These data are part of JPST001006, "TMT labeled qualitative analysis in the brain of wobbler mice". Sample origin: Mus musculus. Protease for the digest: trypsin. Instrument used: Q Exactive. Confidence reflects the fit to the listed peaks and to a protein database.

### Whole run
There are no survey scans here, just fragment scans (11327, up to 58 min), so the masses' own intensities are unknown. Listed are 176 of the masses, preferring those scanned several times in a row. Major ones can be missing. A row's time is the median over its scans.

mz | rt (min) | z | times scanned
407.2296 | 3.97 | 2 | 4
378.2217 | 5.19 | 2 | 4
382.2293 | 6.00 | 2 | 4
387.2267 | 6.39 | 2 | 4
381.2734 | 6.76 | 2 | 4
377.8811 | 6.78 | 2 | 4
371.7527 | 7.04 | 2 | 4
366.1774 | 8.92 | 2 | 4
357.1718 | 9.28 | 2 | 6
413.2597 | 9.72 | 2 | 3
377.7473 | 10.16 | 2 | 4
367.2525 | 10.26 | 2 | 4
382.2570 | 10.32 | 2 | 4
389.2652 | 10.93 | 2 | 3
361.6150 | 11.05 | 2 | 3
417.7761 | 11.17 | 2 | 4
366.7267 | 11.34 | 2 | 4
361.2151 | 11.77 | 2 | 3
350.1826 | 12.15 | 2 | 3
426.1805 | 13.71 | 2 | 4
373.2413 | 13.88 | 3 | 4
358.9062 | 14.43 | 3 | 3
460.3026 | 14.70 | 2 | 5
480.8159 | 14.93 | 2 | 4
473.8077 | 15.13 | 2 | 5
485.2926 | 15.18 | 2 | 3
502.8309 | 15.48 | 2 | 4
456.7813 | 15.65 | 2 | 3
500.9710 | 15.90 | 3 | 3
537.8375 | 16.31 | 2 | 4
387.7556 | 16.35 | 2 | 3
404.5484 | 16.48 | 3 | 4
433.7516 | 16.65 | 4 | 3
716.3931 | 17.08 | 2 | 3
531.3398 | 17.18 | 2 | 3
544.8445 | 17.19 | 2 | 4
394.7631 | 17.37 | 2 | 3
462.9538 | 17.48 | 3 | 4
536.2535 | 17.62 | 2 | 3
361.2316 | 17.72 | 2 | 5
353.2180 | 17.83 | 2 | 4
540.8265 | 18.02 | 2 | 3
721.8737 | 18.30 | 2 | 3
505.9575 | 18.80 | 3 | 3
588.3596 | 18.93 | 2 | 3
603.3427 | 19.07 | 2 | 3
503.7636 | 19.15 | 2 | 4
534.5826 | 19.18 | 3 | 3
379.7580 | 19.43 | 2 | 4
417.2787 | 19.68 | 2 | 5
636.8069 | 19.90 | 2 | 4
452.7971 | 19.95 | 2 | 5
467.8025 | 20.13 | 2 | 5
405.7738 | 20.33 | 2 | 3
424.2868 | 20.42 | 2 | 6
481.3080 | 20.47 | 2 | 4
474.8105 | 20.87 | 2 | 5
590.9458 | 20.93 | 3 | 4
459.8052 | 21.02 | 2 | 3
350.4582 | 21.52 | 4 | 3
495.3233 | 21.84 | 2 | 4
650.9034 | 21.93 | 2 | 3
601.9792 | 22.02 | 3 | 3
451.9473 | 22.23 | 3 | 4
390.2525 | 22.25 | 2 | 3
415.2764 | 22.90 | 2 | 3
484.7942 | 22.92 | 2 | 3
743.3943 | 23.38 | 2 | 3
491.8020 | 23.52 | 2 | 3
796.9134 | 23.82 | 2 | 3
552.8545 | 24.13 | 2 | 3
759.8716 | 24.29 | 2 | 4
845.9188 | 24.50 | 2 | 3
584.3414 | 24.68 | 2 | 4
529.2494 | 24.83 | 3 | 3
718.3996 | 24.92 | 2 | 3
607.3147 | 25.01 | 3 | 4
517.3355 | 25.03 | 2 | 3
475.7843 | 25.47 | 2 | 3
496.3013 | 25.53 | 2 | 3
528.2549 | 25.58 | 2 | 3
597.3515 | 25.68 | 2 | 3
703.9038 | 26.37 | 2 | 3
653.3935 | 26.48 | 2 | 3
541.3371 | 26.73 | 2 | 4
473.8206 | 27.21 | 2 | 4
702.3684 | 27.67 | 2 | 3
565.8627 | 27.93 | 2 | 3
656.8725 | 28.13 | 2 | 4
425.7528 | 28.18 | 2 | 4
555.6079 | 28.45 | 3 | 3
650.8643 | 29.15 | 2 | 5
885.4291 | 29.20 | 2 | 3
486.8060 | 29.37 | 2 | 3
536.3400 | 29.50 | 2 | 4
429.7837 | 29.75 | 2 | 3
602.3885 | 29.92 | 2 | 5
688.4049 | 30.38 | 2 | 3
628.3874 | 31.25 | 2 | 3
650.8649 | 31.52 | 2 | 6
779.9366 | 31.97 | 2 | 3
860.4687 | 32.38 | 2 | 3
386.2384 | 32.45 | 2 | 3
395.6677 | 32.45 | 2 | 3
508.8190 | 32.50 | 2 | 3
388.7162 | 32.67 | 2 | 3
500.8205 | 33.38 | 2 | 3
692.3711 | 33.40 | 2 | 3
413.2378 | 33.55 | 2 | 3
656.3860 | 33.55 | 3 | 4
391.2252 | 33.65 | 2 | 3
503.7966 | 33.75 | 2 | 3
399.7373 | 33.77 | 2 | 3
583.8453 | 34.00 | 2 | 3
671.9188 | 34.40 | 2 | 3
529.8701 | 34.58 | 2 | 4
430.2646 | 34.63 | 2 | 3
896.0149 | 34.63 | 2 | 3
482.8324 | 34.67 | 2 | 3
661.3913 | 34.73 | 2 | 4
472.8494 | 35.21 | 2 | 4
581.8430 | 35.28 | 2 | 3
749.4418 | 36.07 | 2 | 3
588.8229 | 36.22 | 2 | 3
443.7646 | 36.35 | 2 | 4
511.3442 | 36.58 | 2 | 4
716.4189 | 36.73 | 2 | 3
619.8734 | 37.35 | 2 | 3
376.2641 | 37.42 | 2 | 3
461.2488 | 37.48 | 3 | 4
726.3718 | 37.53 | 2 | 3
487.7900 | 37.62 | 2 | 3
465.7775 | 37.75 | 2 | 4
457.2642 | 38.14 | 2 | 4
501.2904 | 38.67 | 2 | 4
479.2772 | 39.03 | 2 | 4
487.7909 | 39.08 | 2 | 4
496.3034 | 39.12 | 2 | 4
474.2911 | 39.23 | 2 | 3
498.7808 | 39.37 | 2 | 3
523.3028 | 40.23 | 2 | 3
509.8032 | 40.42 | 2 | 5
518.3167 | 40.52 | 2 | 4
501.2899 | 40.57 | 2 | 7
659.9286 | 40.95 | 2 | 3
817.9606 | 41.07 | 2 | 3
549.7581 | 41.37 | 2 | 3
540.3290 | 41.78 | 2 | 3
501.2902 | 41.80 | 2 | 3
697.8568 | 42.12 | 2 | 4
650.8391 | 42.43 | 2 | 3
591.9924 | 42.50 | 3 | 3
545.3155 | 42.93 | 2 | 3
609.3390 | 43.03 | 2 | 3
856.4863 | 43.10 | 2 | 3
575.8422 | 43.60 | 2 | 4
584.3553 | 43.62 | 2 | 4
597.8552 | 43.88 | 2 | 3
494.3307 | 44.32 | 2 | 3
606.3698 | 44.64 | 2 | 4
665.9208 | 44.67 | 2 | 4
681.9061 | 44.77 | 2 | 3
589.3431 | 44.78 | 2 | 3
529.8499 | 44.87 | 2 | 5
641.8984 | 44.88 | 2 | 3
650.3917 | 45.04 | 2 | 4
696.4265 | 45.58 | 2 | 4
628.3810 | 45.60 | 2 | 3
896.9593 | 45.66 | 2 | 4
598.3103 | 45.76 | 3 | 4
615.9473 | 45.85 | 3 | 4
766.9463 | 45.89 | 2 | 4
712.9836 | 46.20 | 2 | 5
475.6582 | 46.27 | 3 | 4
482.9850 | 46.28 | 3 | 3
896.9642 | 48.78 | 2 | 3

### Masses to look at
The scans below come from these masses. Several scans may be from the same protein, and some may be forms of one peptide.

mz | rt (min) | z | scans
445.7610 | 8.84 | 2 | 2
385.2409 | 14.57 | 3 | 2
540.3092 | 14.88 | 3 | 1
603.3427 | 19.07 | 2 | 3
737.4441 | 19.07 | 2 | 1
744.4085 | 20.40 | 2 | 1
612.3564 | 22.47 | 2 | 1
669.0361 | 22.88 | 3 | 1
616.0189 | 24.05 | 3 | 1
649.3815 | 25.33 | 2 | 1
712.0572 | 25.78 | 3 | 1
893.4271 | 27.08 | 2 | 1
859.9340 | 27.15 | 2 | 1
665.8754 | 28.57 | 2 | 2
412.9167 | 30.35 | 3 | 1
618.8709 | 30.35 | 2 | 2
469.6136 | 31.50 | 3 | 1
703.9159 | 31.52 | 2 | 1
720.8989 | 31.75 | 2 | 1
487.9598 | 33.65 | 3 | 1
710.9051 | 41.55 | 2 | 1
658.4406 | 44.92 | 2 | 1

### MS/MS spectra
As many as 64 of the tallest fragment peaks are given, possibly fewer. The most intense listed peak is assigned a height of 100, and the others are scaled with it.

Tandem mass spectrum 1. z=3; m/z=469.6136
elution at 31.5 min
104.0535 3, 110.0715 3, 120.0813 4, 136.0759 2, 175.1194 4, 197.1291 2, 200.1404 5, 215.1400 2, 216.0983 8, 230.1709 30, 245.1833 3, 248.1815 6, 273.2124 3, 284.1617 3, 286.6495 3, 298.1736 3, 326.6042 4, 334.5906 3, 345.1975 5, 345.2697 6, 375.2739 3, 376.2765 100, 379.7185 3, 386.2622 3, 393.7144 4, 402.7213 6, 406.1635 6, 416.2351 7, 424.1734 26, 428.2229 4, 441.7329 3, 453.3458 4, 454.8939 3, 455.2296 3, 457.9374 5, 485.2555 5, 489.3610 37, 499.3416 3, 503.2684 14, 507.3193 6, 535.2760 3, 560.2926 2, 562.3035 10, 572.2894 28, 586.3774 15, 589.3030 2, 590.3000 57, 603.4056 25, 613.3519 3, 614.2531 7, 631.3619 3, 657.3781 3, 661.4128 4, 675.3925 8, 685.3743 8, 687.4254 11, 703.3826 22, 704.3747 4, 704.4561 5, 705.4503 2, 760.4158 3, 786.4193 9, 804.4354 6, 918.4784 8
What each peak is:
376.2765,y1 +K[TMT6plex]
489.3610,y2 +L
245.1833,y2(2+)
603.4056,y3 +N
704.4561,y4 +T
345.1975,b1 +[TMT6plex]-D
416.2351,b2 +A
503.2684,b3 +S
590.3000,b4 +S
703.3826,b5 +L
804.4354,b6 +T
918.4784,b7 +N
586.3774,y3-NH3
687.4254,y4-NH3
485.2555,b3-H2O
572.2894,b4-H2O
685.3743,b5-H2O
786.4193,b6-H2O
562.3035,a4
675.3925,a5
197.1291,int LT-H2O
215.1400,int LT
216.0983,int TN
230.1709,whole tag
Best hit: [TMT6plex]-DASSLTNLK[TMT6plex]
Estimated confidence: 99%
Close rivals: -
From: Phospholipid phosphatase-related protein type 4 (Plppr4, Q7TME0)

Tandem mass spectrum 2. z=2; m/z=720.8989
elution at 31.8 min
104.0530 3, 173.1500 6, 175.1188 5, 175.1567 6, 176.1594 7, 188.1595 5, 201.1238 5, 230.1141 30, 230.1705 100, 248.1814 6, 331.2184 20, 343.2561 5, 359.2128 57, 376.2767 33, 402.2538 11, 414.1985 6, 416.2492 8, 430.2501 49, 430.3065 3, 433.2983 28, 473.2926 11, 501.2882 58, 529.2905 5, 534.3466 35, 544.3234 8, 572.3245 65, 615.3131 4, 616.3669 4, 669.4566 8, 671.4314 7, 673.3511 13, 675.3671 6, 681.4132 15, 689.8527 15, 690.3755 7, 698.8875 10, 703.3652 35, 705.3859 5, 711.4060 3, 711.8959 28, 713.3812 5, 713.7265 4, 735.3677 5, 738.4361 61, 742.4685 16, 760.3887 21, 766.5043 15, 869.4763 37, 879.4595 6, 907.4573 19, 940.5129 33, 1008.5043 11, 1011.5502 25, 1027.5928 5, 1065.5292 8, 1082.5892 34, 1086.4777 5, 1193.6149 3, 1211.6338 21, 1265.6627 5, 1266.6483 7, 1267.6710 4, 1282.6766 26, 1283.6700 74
What each peak is:
376.2767,y1 +K[TMT6plex]
433.2983,y2 +G
534.3466,y3 +T
681.4132,y4 +F
738.4361,y5 +G
869.4763,y6 +M
940.5129,y7 +A
1011.5502,y8 +A
1082.5892,y9 +A
359.2128,b1 +[TMT6plex]-E
430.2501,b2 +A
501.2882,b3 +A
572.3245,b4 +A
703.3652,b5 +M
760.3887,b6 +G
907.4573,b7 +F
1008.5043,b8 +T
1065.5292,b9 +G
331.2184,a1
402.2538,a2
473.2926,a3
675.3671,a5
879.4595,a7
711.8959,precursor-H2O(2+)
104.0530,immonium M
230.1705,whole tag
Best hit: [TMT6plex]-EAAAMGFTGK[TMT6plex]
Estimated confidence: 99%
Close rivals: -
From: Citramalyl-CoA lyase, mitochondrial (Clybl, Q8R4N0)

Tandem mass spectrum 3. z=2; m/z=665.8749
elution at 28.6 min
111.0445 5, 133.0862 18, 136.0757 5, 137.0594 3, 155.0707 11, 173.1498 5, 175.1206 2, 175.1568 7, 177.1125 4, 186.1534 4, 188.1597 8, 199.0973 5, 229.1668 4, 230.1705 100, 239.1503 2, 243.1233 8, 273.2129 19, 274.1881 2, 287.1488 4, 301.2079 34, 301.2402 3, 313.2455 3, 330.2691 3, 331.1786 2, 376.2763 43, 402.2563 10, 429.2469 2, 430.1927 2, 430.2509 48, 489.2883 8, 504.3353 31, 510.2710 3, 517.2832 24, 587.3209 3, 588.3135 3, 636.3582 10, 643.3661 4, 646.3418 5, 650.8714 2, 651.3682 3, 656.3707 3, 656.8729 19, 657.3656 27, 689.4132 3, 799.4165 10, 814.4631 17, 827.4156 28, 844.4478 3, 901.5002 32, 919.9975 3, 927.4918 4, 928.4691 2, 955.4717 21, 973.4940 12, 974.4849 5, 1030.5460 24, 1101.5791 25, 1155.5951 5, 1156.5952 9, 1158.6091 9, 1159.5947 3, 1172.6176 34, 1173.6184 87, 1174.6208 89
What each peak is:
376.2763,y1 +K[TMT6plex]
504.3353,y2 +Q
814.4631,y4 +FY
901.5002,y5 +S
1030.5460,y6 +E
301.2079,b1 +[TMT6plex]-A
430.2509,b2 +E
517.2832,b3 +S
827.4156,b5 +FY
955.4717,b6 +Q
646.3418,b4-H2O
273.2129,a1
402.2563,a2
489.2883,a3
799.4165,a5
656.8729,precursor-H2O(2+)
657.3656,precursor-NH3(2+)
136.0757,immonium Y
230.1705,whole tag
Best hit: [TMT6plex]-AESFYQK[TMT6plex]
Estimated confidence: 95%
Close rivals: -
From: Microtubule-associated protein 1A (Map1a, Q9QYR6)

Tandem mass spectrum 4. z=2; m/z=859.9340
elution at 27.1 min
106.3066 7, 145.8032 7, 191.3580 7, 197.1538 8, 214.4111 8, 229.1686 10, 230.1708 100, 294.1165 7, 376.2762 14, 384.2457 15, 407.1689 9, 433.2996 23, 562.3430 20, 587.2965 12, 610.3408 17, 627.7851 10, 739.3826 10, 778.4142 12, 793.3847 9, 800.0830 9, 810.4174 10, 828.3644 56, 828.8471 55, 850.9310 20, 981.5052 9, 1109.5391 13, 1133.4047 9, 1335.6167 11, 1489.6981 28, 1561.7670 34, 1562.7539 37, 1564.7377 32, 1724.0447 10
What each peak is:
376.2762,y1 +K[TMT6plex]
433.2996,y2 +G
562.3430,y3 +E
778.4142,y5 +SE
1109.5391,y8 +EAM
1335.6167,y10 +PE
384.2457,b2 +[TMT6plex]-PG
610.3408,b4 +PE
739.3826,b5 +E
810.4174,b6 +A
850.9310,precursor-H2O(2+)
230.1708,whole tag
Best hit: [TMT6plex]-PGPEEAMSEEGK[TMT6plex]
Estimated confidence: 99%
Close rivals: -
From: Microtubule-associated protein 1A (Map1a, Q9QYR6)

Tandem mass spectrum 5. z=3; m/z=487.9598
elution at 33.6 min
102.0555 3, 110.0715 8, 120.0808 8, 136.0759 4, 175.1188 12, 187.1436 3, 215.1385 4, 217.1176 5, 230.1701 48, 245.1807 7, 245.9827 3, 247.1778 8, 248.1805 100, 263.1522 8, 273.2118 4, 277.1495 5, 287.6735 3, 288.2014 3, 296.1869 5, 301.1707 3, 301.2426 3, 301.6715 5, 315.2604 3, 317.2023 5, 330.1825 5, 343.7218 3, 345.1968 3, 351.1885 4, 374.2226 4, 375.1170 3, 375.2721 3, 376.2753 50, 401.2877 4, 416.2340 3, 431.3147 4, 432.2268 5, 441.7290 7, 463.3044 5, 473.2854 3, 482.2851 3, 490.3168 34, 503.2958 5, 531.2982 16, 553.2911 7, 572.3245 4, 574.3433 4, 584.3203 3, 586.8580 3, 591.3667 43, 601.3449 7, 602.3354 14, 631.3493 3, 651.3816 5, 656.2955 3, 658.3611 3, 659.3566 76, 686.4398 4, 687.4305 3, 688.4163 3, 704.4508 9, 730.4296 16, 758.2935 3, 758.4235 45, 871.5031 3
What each peak is:
376.2753,y1 +K[TMT6plex]
490.3168,y2 +N
591.3667,y3 +T
296.1869,y3(2+)
704.4508,y4 +L
345.1968,b1 +[TMT6plex]-N[Deamidated]
432.2268,b2 +S
531.2982,b3 +V
602.3354,b4 +A
659.3566,b5 +G
758.4235,b6 +V
871.5031,b7 +L
574.3433,y3-NH3
287.6735,y3-NH3(2+)
686.4398,y4-H2O
687.4305,y4-NH3
343.7218,y4-H2O(2+)
584.3203,b4-H2O
317.2023,a1
730.4296,a6
482.2851,precursor-NH3(3+)
187.1436,int LT-CO
215.1385,int LT
230.1701,whole tag
Best hit: [TMT6plex]-N[Deamidated]SVAGVLTNK[TMT6plex]
Estimated confidence: 99%
Close rivals: -
From: Zinc finger C2HC domain-containing protein 1A (Zc2hc1a, Q8BJH1)

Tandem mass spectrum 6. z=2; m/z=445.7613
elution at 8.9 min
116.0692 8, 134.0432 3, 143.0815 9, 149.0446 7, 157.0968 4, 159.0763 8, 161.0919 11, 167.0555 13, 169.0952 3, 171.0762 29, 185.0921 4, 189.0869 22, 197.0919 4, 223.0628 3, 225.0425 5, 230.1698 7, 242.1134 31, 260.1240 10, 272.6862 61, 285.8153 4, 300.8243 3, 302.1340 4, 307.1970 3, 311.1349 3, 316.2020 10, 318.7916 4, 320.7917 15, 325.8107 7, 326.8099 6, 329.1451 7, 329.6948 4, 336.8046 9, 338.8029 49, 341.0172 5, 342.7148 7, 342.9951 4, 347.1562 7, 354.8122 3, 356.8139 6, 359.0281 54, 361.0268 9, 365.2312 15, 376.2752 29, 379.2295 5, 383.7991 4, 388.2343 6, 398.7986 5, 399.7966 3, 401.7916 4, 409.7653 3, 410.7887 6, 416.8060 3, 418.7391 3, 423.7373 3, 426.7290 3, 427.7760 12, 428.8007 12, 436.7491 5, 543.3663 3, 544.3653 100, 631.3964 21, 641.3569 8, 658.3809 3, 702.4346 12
What each peak is: nothing assigned
Best hit: no confident match

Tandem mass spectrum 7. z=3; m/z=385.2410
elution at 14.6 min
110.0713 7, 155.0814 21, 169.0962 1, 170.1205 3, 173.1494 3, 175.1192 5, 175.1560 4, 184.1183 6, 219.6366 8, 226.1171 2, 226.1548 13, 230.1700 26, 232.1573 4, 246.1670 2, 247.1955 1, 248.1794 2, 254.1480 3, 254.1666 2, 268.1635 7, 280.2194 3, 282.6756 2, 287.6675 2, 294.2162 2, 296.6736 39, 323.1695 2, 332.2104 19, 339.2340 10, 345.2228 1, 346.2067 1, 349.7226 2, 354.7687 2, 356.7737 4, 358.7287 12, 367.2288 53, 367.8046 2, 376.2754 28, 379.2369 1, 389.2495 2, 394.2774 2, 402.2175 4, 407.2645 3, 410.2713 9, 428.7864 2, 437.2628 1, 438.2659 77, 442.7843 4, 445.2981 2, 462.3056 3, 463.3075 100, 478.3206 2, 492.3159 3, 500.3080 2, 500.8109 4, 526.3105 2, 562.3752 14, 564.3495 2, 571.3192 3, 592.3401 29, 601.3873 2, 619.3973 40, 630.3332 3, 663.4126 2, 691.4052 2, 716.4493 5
What each peak is:
376.2754,y1 +K[TMT6plex]
463.3075,y2 +S
232.1573,y2(2+)
562.3752,y3 +V
619.3973,y4 +G
716.4493,y5 +P
358.7287,y5(2+)
367.2288,b1 +[TMT6plex]-H
184.1183,b1(2+)
438.2659,b2 +A
219.6366,b2(2+)
268.1635,b3(2+) +P
592.3401,b4 +G
296.6736,b4(2+)
691.4052,b5 +V
346.2067,b5(2+)
445.2981,y2-H2O
601.3873,y4-H2O
349.7226,y5-H2O(2+)
287.6675,b4-H2O(2+)
339.2340,a1
410.2713,a2
663.4126,a5
379.2369,precursor-H2O(3+)
155.0814,int PG
169.0962,int AP
226.1171,int APG
254.1480,int PGV
110.0713,immonium H
230.1700,whole tag
Best hit: [TMT6plex]-HAPGVSK[TMT6plex]
Estimated confidence: 99%
Close rivals: -
From: Microtubule-associated protein 1A (Map1a, Q9QYR6)

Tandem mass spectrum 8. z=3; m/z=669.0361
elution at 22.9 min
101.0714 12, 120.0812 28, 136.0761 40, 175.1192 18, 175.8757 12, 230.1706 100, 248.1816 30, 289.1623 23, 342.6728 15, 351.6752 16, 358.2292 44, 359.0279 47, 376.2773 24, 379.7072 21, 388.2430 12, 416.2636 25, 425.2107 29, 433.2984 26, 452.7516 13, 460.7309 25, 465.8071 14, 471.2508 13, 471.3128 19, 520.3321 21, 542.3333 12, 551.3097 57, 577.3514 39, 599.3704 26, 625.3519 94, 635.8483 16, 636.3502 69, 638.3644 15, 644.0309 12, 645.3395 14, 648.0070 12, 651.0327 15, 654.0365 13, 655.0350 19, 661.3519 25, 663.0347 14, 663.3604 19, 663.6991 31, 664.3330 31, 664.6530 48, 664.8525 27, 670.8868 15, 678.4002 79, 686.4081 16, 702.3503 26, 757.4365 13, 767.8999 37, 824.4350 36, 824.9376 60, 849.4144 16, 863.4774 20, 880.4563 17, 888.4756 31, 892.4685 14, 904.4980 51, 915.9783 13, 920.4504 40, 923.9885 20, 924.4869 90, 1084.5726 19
What each peak is:
376.2773,y1 +K[TMT6plex]
678.4002,y5
904.4980,y7 +PE
452.7516,y7(2+)
767.8999,y14(2+)
824.4350,y15(2+) +L
358.2292,b1 +[TMT6plex]-Q
471.3128,b2 +L
599.3704,b4 +GA
686.4081,b5 +S
757.4365,b6 +A
888.4756,b7 +M
551.3097,b9(2+) +GR
1084.5726,b9-NH3
663.0347,precursor-H2O(3+)
663.3604,precursor-NH3(3+)
101.0714,immonium Q
230.1706,whole tag
663.6991,precursor-NH3(3+) M+1
824.9376,y15(2+) M+1
Best hit: [TMT6plex]-QLGASAMGRPEGSSAK[TMT6plex]
Estimated confidence: 99%
Close rivals: -
From: Tetratricopeptide repeat protein 39B (Ttc39b, Q8BYY4)

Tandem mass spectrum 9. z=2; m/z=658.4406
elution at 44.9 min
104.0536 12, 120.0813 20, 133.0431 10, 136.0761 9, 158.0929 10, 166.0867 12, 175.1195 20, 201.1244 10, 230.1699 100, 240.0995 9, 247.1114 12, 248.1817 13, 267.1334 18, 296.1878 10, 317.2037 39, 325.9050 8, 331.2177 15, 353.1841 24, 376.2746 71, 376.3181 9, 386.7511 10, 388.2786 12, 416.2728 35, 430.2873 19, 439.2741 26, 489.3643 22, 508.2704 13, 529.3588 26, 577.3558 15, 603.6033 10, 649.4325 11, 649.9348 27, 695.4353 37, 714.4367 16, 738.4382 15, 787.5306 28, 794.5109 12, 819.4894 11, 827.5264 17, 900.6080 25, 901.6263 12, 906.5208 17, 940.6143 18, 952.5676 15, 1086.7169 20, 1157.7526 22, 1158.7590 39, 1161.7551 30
What each peak is:
376.2746,y1 +K[TMT6plex]
489.3643,y2 +L
787.5306,y5 +QGL
900.6080,y6 +L
317.2037,b1 +[TMT6plex]-S
416.2728,b2 +V
529.3588,b3 +L
714.4367,b5 +QG
827.5264,b6 +L
940.6143,b7 +L
388.2786,a2
649.4325,precursor-H2O(2+)
649.9348,precursor-NH3(2+)
230.1699,whole tag
Best hit: [TMT6plex]-SVLQGLLK[TMT6plex]
Estimated confidence: 99%
Close rivals: -
From: Zinc finger MIZ domain-containing protein 1 (Zmiz1, Q6P1E1) (or a close relative)

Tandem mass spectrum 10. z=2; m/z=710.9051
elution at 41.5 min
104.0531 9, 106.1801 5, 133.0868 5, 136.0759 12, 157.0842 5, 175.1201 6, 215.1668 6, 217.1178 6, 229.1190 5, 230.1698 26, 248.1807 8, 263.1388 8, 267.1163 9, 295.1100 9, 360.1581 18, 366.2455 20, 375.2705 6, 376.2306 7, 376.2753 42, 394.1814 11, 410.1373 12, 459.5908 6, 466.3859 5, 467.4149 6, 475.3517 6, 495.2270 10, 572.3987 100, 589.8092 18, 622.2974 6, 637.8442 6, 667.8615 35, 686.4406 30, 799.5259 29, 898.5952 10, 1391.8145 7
What each peak is:
376.2753,y1 +K[TMT6plex]
475.3517,y2 +V
572.3987,y3 +P
686.4406,y4 +N
799.5259,y5 +L
898.5952,y6 +V
229.1190,b2 +LD
360.1581,b3 +M
622.2974,b5 +YV
263.1388,int YV
267.1163,int MY-CO
295.1100,int MY
394.1814,int MYV
410.1373,int DMY
104.0531,immonium M
136.0759,immonium Y
230.1698,whole tag
Best hit: LDMYVLNPVK[TMT6plex]
Estimated confidence: 99%
Close rivals: -
From: Microtubule-associated protein 1A (Map1a, Q9QYR6)

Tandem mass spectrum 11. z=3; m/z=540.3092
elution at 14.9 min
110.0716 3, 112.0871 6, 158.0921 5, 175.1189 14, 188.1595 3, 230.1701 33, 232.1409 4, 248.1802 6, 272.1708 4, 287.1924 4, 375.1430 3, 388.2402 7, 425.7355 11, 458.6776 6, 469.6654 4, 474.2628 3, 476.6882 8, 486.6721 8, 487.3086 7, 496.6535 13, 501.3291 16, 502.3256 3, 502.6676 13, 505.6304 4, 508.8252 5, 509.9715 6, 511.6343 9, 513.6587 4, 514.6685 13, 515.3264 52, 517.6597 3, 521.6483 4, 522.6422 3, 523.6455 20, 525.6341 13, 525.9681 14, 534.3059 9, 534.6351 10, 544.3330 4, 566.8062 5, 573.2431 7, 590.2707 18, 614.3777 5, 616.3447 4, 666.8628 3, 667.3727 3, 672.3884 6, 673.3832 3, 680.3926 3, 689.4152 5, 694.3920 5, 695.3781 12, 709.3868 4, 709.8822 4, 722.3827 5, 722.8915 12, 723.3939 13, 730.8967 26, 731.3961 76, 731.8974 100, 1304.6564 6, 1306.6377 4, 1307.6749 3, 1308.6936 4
What each peak is:
175.1189,y1 +R
232.1409,y2 +G
590.2707,y5 +PTC[Carbamidomethyl]
474.2628,y6(2+) +K[TMT6plex]
566.8062,y8(2+) +GQ
616.3447,y9(2+) +V
666.8628,y10(2+) +T
287.1924,b1 +[TMT6plex]-G
388.2402,b2 +T
487.3086,b3 +V
544.3330,b4 +G
672.3884,b5 +Q
515.3264,b6(2+) +K[TMT6plex]
614.3777,b8(2+) +PT
694.3920,b9(2+) +C[Carbamidomethyl]
158.0921,y1-NH3
375.1430,y3-NH3
573.2431,y5-NH3
534.3059,precursor-H2O(3+)
534.6351,precursor-NH3(3+)
112.0871,immonium R-NH3
230.1701,whole tag
Best hit: [TMT6plex]-GTVGQK[TMT6plex]PTC[Carbamidomethyl]GR
Estimated confidence: 99%
Close rivals: -
From: Protein phosphatase 1 regulatory subunit 1B (Ppp1r1b, Q60829)

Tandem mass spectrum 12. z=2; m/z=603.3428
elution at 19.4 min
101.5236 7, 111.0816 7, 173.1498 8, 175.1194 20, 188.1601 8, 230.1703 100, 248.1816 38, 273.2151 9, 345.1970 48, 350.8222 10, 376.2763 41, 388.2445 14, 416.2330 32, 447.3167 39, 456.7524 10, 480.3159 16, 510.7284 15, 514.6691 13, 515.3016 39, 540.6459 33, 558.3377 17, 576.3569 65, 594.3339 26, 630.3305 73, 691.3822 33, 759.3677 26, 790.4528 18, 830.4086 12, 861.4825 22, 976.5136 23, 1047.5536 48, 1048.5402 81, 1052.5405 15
What each peak is:
376.2763,y1 +K[TMT6plex]
447.3167,y2 +A
576.3569,y3 +E
691.3822,y4 +D
790.4528,y5 +V
861.4825,y6 +A
345.1970,b1 +[TMT6plex]-D
416.2330,b2 +A
515.3016,b3 +V
630.3305,b4 +D
759.3677,b5 +E
830.4086,b6 +A
558.3377,y3-H2O
388.2445,a2
594.3339,precursor-H2O(2+)
230.1703,whole tag
Best hit: [TMT6plex]-DAVDEAK[TMT6plex]
Estimated confidence: 99%
Close rivals: -
From: Neuromodulin (Gap43, P06837)

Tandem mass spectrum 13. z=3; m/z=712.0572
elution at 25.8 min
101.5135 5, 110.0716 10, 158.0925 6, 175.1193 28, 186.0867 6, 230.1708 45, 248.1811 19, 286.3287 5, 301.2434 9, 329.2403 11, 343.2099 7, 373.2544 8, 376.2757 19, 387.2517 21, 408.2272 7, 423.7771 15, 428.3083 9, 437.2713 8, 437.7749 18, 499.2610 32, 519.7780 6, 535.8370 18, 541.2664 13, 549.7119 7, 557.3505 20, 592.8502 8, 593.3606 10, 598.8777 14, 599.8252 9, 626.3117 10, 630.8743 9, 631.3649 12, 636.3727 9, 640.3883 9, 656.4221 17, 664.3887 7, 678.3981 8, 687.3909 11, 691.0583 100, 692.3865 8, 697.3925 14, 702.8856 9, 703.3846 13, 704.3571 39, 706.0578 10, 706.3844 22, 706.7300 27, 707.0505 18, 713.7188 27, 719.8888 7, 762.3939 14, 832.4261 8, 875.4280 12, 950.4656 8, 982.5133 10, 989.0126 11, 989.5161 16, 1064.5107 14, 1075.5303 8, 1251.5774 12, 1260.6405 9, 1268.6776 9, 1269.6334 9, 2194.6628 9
What each peak is:
175.1193,y1 +R
762.3939,y7
950.4656,y9 +ST
1064.5107,y10 +N
1260.6405,y12 +PV
387.2517,b3(2+) +[TMT6plex]-K[TMT6plex]GE
437.7749,b4(2+) +T
535.8370,b6(2+) +PV
592.8502,b7(2+) +N
636.3727,b8(2+) +S
158.0925,y1-NH3
706.0578,precursor-H2O(3+)
706.3844,precursor-NH3(3+)
230.1708,whole tag
Best hit: [TMT6plex]-K[TMT6plex]GETPVNSTMSIGQAR
Estimated confidence: 90%
Close rivals: -
From: Guanine nucleotide-binding protein G(I)/G(S)/G(O) subunit gamma-3 (Gng3, P63216)

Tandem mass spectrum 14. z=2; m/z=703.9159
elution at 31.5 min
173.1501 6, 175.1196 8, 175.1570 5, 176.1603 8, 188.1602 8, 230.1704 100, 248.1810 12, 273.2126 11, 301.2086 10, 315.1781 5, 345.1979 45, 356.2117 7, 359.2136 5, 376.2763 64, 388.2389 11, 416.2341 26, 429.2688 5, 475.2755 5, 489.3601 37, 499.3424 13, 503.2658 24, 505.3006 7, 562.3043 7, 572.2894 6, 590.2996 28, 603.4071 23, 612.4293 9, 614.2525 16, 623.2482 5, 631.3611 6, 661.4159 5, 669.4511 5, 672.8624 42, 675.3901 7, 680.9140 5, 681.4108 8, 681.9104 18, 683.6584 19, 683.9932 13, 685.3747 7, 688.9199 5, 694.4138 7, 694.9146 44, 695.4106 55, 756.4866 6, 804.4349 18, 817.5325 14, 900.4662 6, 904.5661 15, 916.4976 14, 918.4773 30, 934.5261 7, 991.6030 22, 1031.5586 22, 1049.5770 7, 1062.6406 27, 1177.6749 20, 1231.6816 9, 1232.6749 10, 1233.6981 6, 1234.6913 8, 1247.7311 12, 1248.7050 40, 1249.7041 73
The same neutral mass as scan 1, in a different charge state and at about the same time. Recurring here: that scan's b2, b3, b4, b6, b7, y1, y2 and y3.
What each peak is:
376.2763,y1 +K[TMT6plex]
489.3601,y2 +L
603.4071,y3 +N
817.5325,y5 +LT
904.5661,y6 +S
991.6030,y7 +S
1062.6406,y8 +A
345.1979,b1 +[TMT6plex]-D
416.2341,b2 +A
503.2658,b3 +S
590.2996,b4 +S
804.4349,b6 +LT
918.4773,b7 +N
1031.5586,b8 +L
572.2894,b4-H2O
685.3747,b5-H2O
900.4662,b7-H2O
388.2389,a2
475.2755,a3
562.3043,a4
694.9146,precursor-H2O(2+)
695.4106,precursor-NH3(2+)
230.1704,whole tag
Best hit: [TMT6plex]-DASSLTNLK[TMT6plex]
Estimated confidence: 99%
Close rivals: -
From: Phospholipid phosphatase-related protein type 4 (Plppr4, Q7TME0)

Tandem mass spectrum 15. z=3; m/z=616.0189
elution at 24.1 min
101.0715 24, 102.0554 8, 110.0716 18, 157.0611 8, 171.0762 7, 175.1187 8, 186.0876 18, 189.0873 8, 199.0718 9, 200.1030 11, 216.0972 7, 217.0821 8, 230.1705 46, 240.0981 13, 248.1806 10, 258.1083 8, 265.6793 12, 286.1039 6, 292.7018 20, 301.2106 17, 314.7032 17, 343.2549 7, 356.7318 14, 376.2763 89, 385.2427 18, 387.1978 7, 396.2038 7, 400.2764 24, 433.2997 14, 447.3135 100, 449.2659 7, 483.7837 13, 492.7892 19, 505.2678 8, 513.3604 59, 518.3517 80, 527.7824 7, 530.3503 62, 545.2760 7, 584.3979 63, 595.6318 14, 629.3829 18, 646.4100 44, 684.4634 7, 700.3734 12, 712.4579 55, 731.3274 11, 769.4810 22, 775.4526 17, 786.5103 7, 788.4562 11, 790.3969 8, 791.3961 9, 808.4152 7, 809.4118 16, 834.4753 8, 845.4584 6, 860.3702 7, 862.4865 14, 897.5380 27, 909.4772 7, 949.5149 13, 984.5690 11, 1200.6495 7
What each peak is:
376.2763,y1 +K[TMT6plex]
447.3135,y2 +A
518.3517,y3 +A
646.4100,y4 +Q
775.4526,y5 +E
862.4865,y6 +S
949.5149,y7 +S
301.2106,b1 +[TMT6plex]-A
400.2764,b2 +V
513.3604,b3 +L
584.3979,b4 +A
712.4579,b5 +Q
769.4810,b6 +G
897.5380,b7 +Q
984.5690,b8 +S
1200.6495,b10 +SE
629.3829,y4-NH3
845.4584,y6-NH3
684.4634,a5
186.0876,int QG
189.0873,int SE-CO
199.0718,int SE-H2O
200.1030,int AQ
216.0972,int QS
217.0821,int SE
240.0981,int EQ-H2O
258.1083,int EQ
101.0715,immonium Q
102.0554,immonium E
230.1705,whole tag
Best hit: [TMT6plex]-AVLAQGQSSEQAAK[TMT6plex]
Estimated confidence: 99%
Close rivals: -
From: Protein deacetylase HDAC6 (Hdac6, Q9Z2V5)

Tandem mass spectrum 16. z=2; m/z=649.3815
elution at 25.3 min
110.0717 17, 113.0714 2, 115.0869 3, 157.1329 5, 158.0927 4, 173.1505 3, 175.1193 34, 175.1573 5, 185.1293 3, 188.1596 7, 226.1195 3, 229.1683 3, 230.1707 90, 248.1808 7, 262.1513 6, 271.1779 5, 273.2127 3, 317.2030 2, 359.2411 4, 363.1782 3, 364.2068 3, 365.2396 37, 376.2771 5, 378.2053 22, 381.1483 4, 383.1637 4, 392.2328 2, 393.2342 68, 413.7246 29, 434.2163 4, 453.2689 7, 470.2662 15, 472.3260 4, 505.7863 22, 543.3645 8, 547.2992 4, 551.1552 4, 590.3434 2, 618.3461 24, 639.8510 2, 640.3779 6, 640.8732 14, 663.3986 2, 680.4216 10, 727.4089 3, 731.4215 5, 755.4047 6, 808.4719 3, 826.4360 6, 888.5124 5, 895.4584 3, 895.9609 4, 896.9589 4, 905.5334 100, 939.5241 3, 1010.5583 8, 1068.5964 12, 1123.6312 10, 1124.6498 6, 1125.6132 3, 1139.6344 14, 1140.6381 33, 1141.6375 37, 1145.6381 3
What each peak is:
175.1193,y1 +R
359.2411,y3 +AL
472.3260,y4 +L
543.3645,y5 +A
680.4216,y6 +H
808.4719,y7 +Q
905.5334,y8 +P
453.2689,y8(2+)
393.2342,b1 +[TMT6plex]-Y
618.3461,b3 +PQ
755.4047,b4 +H
378.2053,b4(2+)
826.4360,b5 +A
413.7246,b5(2+)
939.5241,b6 +L
470.2662,b6(2+)
1010.5583,b7 +A
505.7863,b7(2+)
158.0927,y1-NH3
271.1779,y2-NH3
663.3986,y6-NH3
888.5124,y8-NH3
365.2396,a1
590.3434,a3
727.4089,a4
640.3779,precursor-H2O(2+)
640.8732,precursor-NH3(2+)
157.1329,int AL-CO
185.1293,int AL
226.1195,int PQ
363.1782,int PQH
434.2163,int PQHA
547.2992,int PQHAL
110.0717,immonium H
230.1707,whole tag
Best hit: [TMT6plex]-YPQHALALR
Estimated confidence: 99%
Close rivals: -
From: SRC kinase signaling inhibitor 1 (Srcin1, Q9QWI6)

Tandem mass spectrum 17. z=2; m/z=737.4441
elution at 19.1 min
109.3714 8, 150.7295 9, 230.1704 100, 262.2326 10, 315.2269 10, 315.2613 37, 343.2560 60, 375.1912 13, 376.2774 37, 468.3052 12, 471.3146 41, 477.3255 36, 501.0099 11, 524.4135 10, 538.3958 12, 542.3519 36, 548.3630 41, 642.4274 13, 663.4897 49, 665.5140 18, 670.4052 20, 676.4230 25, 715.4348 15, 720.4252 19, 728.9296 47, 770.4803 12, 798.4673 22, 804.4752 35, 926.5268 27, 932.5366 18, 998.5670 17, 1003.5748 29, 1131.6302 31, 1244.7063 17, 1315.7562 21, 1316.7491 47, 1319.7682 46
What each peak is:
376.2774,y1 +K[TMT6plex]
477.3255,y2 +T
548.3630,y3 +A
676.4230,y4 +Q
804.4752,y5 +Q
932.5366,y6 +Q
1003.5748,y7 +A
1131.6302,y8 +Q
343.2560,b1 +[TMT6plex]-I
471.3146,b2 +Q
542.3519,b3 +A
670.4052,b4 +Q
798.4673,b5 +Q
926.5268,b6 +Q
315.2613,a1
728.9296,precursor-NH3(2+)
230.1704,whole tag
Best hit: [TMT6plex]-IQAQQQATK[TMT6plex]
Estimated confidence: 99%
Close rivals: -
From: SRC kinase signaling inhibitor 1 (Srcin1, Q9QWI6)

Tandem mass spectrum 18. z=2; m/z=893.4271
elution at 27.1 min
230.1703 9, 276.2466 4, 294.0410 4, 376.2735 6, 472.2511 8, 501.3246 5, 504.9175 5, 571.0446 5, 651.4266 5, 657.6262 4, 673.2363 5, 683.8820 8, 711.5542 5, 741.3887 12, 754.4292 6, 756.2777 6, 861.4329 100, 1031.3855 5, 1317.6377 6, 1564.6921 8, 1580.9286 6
What each peak is: nothing assigned
Best hit: not identified

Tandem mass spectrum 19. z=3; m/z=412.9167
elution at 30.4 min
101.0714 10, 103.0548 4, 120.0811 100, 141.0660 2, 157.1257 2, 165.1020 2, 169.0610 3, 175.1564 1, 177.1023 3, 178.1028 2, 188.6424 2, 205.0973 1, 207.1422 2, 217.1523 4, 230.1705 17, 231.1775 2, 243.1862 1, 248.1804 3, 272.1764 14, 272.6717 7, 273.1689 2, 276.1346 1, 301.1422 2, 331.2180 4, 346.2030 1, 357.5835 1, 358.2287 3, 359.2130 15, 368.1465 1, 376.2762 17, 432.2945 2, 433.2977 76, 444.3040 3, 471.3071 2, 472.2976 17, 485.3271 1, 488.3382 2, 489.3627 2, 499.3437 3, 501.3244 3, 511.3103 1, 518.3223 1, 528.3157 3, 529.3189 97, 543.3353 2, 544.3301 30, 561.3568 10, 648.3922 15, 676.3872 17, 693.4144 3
What each peak is:
376.2762,y1 +K[TMT6plex]
188.6424,y1(2+)
433.2977,y2 +G
217.1523,y2(2+)
561.3568,y3 +Q
359.2130,b1 +[TMT6plex]-E
472.2976,b2 +L
529.3189,b3 +G
676.3872,b4 +F
544.3301,y3-NH3
272.6717,y3-NH3(2+)
346.2030,y4-NH3(2+)
511.3103,b3-H2O
331.2180,a1
444.3040,a2
501.3244,a3
648.3922,a4
177.1023,int GF-CO
205.0973,int GF
276.1346,int FQ
101.0714,immonium Q
120.0811,immonium F
230.1705,whole tag
Best hit: [TMT6plex]-ELGFQGK[TMT6plex]
Estimated confidence: 98%
Close rivals: -
From: Microtubule-associated protein 1A (Map1a, Q9QYR6)

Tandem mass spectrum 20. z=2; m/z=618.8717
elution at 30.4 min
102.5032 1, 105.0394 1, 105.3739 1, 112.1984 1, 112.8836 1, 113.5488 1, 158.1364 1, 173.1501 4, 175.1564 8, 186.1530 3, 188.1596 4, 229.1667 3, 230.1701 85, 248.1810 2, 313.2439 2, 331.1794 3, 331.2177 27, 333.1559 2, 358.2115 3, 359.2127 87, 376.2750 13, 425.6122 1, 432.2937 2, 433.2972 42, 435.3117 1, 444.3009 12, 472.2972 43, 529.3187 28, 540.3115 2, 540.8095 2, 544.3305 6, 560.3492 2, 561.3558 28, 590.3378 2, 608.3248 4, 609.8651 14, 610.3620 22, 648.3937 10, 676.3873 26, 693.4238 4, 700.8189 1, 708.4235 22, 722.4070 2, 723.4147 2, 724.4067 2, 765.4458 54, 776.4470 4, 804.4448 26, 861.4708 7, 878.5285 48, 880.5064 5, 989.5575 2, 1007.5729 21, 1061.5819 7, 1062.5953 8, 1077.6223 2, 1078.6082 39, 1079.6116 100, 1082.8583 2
Same neutral mass as scan 19, in a different charge state and at about the same time. Recurring here: that scan's b1, b2, b3, b4, y1, y2 and y3.
What each peak is:
376.2750,y1 +K[TMT6plex]
433.2972,y2 +G
561.3558,y3 +Q
708.4235,y4 +F
765.4458,y5 +G
878.5285,y6 +L
359.2127,b1 +[TMT6plex]-E
472.2972,b2 +L
529.3187,b3 +G
676.3873,b4 +F
804.4448,b5 +Q
861.4708,b6 +G
544.3305,y3-NH3
331.2177,a1
444.3009,a2
648.3937,a4
776.4470,a5
609.8651,precursor-H2O(2+)
610.3620,precursor-NH3(2+)
333.1559,int GFQ
230.1701,whole tag
Best hit: [TMT6plex]-ELGFQGK[TMT6plex]
Estimated confidence: 99%
Close rivals: -
From: Microtubule-associated protein 1A (Map1a, Q9QYR6)

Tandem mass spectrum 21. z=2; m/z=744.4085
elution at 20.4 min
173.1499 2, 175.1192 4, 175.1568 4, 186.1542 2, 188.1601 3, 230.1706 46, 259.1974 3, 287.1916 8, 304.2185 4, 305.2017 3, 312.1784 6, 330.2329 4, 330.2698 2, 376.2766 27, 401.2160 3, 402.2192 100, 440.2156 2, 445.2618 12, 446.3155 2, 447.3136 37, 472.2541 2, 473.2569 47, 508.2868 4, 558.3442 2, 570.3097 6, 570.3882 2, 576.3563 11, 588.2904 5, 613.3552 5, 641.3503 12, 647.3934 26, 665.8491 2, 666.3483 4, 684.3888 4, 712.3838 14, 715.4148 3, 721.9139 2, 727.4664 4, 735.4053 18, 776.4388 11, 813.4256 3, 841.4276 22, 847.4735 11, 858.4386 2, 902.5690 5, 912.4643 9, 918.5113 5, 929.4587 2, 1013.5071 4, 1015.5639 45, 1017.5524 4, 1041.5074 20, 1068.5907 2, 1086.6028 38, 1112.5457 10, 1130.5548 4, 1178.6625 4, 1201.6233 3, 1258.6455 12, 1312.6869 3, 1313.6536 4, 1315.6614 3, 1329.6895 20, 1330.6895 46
What each peak is:
376.2766,y1 +K[TMT6plex]
447.3136,y2 +A
576.3563,y3 +E
647.3934,y4 +A
776.4388,y5 +E
847.4735,y6 +A
918.5113,y7 +A
1015.5639,y8 +P
508.2868,y8(2+)
1086.6028,y9 +A
1201.6233,y10 +D
287.1916,b1 +[TMT6plex]-G
402.2192,b2 +D
473.2569,b3 +A
570.3097,b4 +P
641.3503,b5 +A
712.3838,b6 +A
841.4276,b7 +E
912.4643,b8 +A
1041.5074,b9 +E
1112.5457,b10 +A
558.3442,y3-H2O
1068.5907,y9-H2O
259.1974,a1
445.2618,a3
613.3552,a5
684.3888,a6
1013.5071,a9
735.4053,precursor-H2O(2+)
440.2156,int PAAEA
230.1706,whole tag
Best hit: [TMT6plex]-GDAPAAEAEAK[TMT6plex]
Estimated confidence: 99%
Close rivals: -
From: Neuromodulin (Gap43, P06837)

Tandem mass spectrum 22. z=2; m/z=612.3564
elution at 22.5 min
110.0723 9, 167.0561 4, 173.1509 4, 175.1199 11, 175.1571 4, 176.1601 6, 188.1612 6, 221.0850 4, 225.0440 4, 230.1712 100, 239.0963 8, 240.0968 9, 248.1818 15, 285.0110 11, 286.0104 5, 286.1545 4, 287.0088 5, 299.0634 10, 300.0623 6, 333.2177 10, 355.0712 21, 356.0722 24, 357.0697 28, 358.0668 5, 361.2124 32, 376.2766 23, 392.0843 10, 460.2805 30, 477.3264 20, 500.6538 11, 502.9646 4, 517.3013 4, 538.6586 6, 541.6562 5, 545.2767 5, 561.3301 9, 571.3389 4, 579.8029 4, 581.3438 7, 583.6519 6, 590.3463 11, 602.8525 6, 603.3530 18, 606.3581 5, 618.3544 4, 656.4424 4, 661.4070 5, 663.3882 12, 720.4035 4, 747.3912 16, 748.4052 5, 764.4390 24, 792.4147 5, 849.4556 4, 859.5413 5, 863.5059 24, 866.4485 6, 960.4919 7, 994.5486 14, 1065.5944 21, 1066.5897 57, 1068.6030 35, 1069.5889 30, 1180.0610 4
What each peak is:
376.2766,y1 +K[TMT6plex]
477.3264,y2 +T
663.3882,y4 +GE
764.4390,y5 +T
863.5059,y6 +V
361.2124,b1 +[TMT6plex]-M
460.2805,b2 +V
561.3301,b3 +T
618.3544,b4 +G
747.3912,b5 +E
333.2177,a1
603.3530,precursor-H2O(2+)
230.1712,whole tag
Best hit: [TMT6plex]-MVTGETK[TMT6plex]
Estimated confidence: 99%
Close rivals: -
From: Synaptic vesicle membrane protein VAT-1 homolog-like (Vat1l, Q80TB8)

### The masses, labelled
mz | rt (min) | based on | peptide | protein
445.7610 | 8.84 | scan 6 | no label | -
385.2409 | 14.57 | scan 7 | [TMT6plex]-HAPGVSK[TMT6plex] | Map1a
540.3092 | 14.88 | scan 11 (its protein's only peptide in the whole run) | [TMT6plex]-GTVGQK[TMT6plex]PTC[Carbamidomethyl]GR | Ppp1r1b (rests on one peptide)
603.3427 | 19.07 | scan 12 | [TMT6plex]-DAVDEAK[TMT6plex] | Gap43
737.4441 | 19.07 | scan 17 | [TMT6plex]-IQAQQQATK[TMT6plex] | Srcin1
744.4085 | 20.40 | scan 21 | [TMT6plex]-GDAPAAEAEAK[TMT6plex] | Gap43
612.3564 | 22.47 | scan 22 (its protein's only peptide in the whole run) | [TMT6plex]-MVTGETK[TMT6plex] | Vat1l (rests on one peptide)
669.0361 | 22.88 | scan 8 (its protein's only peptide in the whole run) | [TMT6plex]-QLGASAMGRPEGSSAK[TMT6plex] | Ttc39b (rests on one peptide)
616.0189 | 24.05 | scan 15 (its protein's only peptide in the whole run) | [TMT6plex]-AVLAQGQSSEQAAK[TMT6plex] | Hdac6 (rests on one peptide)
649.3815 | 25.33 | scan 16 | [TMT6plex]-YPQHALALR | Srcin1
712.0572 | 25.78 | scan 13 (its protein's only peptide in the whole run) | [TMT6plex]-K[TMT6plex]GETPVNSTMSIGQAR | Gng3 (rests on one peptide)
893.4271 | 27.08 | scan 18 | no label | -
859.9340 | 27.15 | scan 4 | [TMT6plex]-PGPEEAMSEEGK[TMT6plex] | Map1a
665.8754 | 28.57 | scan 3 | [TMT6plex]-AESFYQK[TMT6plex] | Map1a
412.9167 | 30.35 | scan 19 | [TMT6plex]-ELGFQGK[TMT6plex] | Map1a
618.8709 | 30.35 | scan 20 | [TMT6plex]-ELGFQGK[TMT6plex] | Map1a
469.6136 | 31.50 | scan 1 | [TMT6plex]-DASSLTNLK[TMT6plex] | Plppr4
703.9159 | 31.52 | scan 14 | [TMT6plex]-DASSLTNLK[TMT6plex] | Plppr4
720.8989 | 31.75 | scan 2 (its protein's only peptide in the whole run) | [TMT6plex]-EAAAMGFTGK[TMT6plex] | Clybl (rests on one peptide)
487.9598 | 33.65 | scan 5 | [TMT6plex]-N[Deamidated]SVAGVLTNK[TMT6plex] | Zc2hc1a
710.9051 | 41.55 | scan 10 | LDMYVLNPVK[TMT6plex] | Map1a
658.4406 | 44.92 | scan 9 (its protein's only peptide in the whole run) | [TMT6plex]-SVLQGLLK[TMT6plex] | Zmiz1 (or a close relative) (rests on one peptide)

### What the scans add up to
- Scans 3, 4, 7, 10, 19 and 20: 5 peptides of Microtubule-associated protein 1A (Map1a, Q9QYR6). These scans cover residues 198-207, 676-682, 702-708, 1029-1035 and 1045-1056 of its 2776 residues.
- Scans 12 and 21: 2 peptides of Neuromodulin (Gap43, P06837). These scans cover residues 57-67 and 200-206 of its 227 residues.
- Scans 16 and 17: 2 peptides of SRC kinase signaling inhibitor 1 (Srcin1, Q9QWI6). These scans cover residues 125-133 and 1201-1209 of its 1250 residues.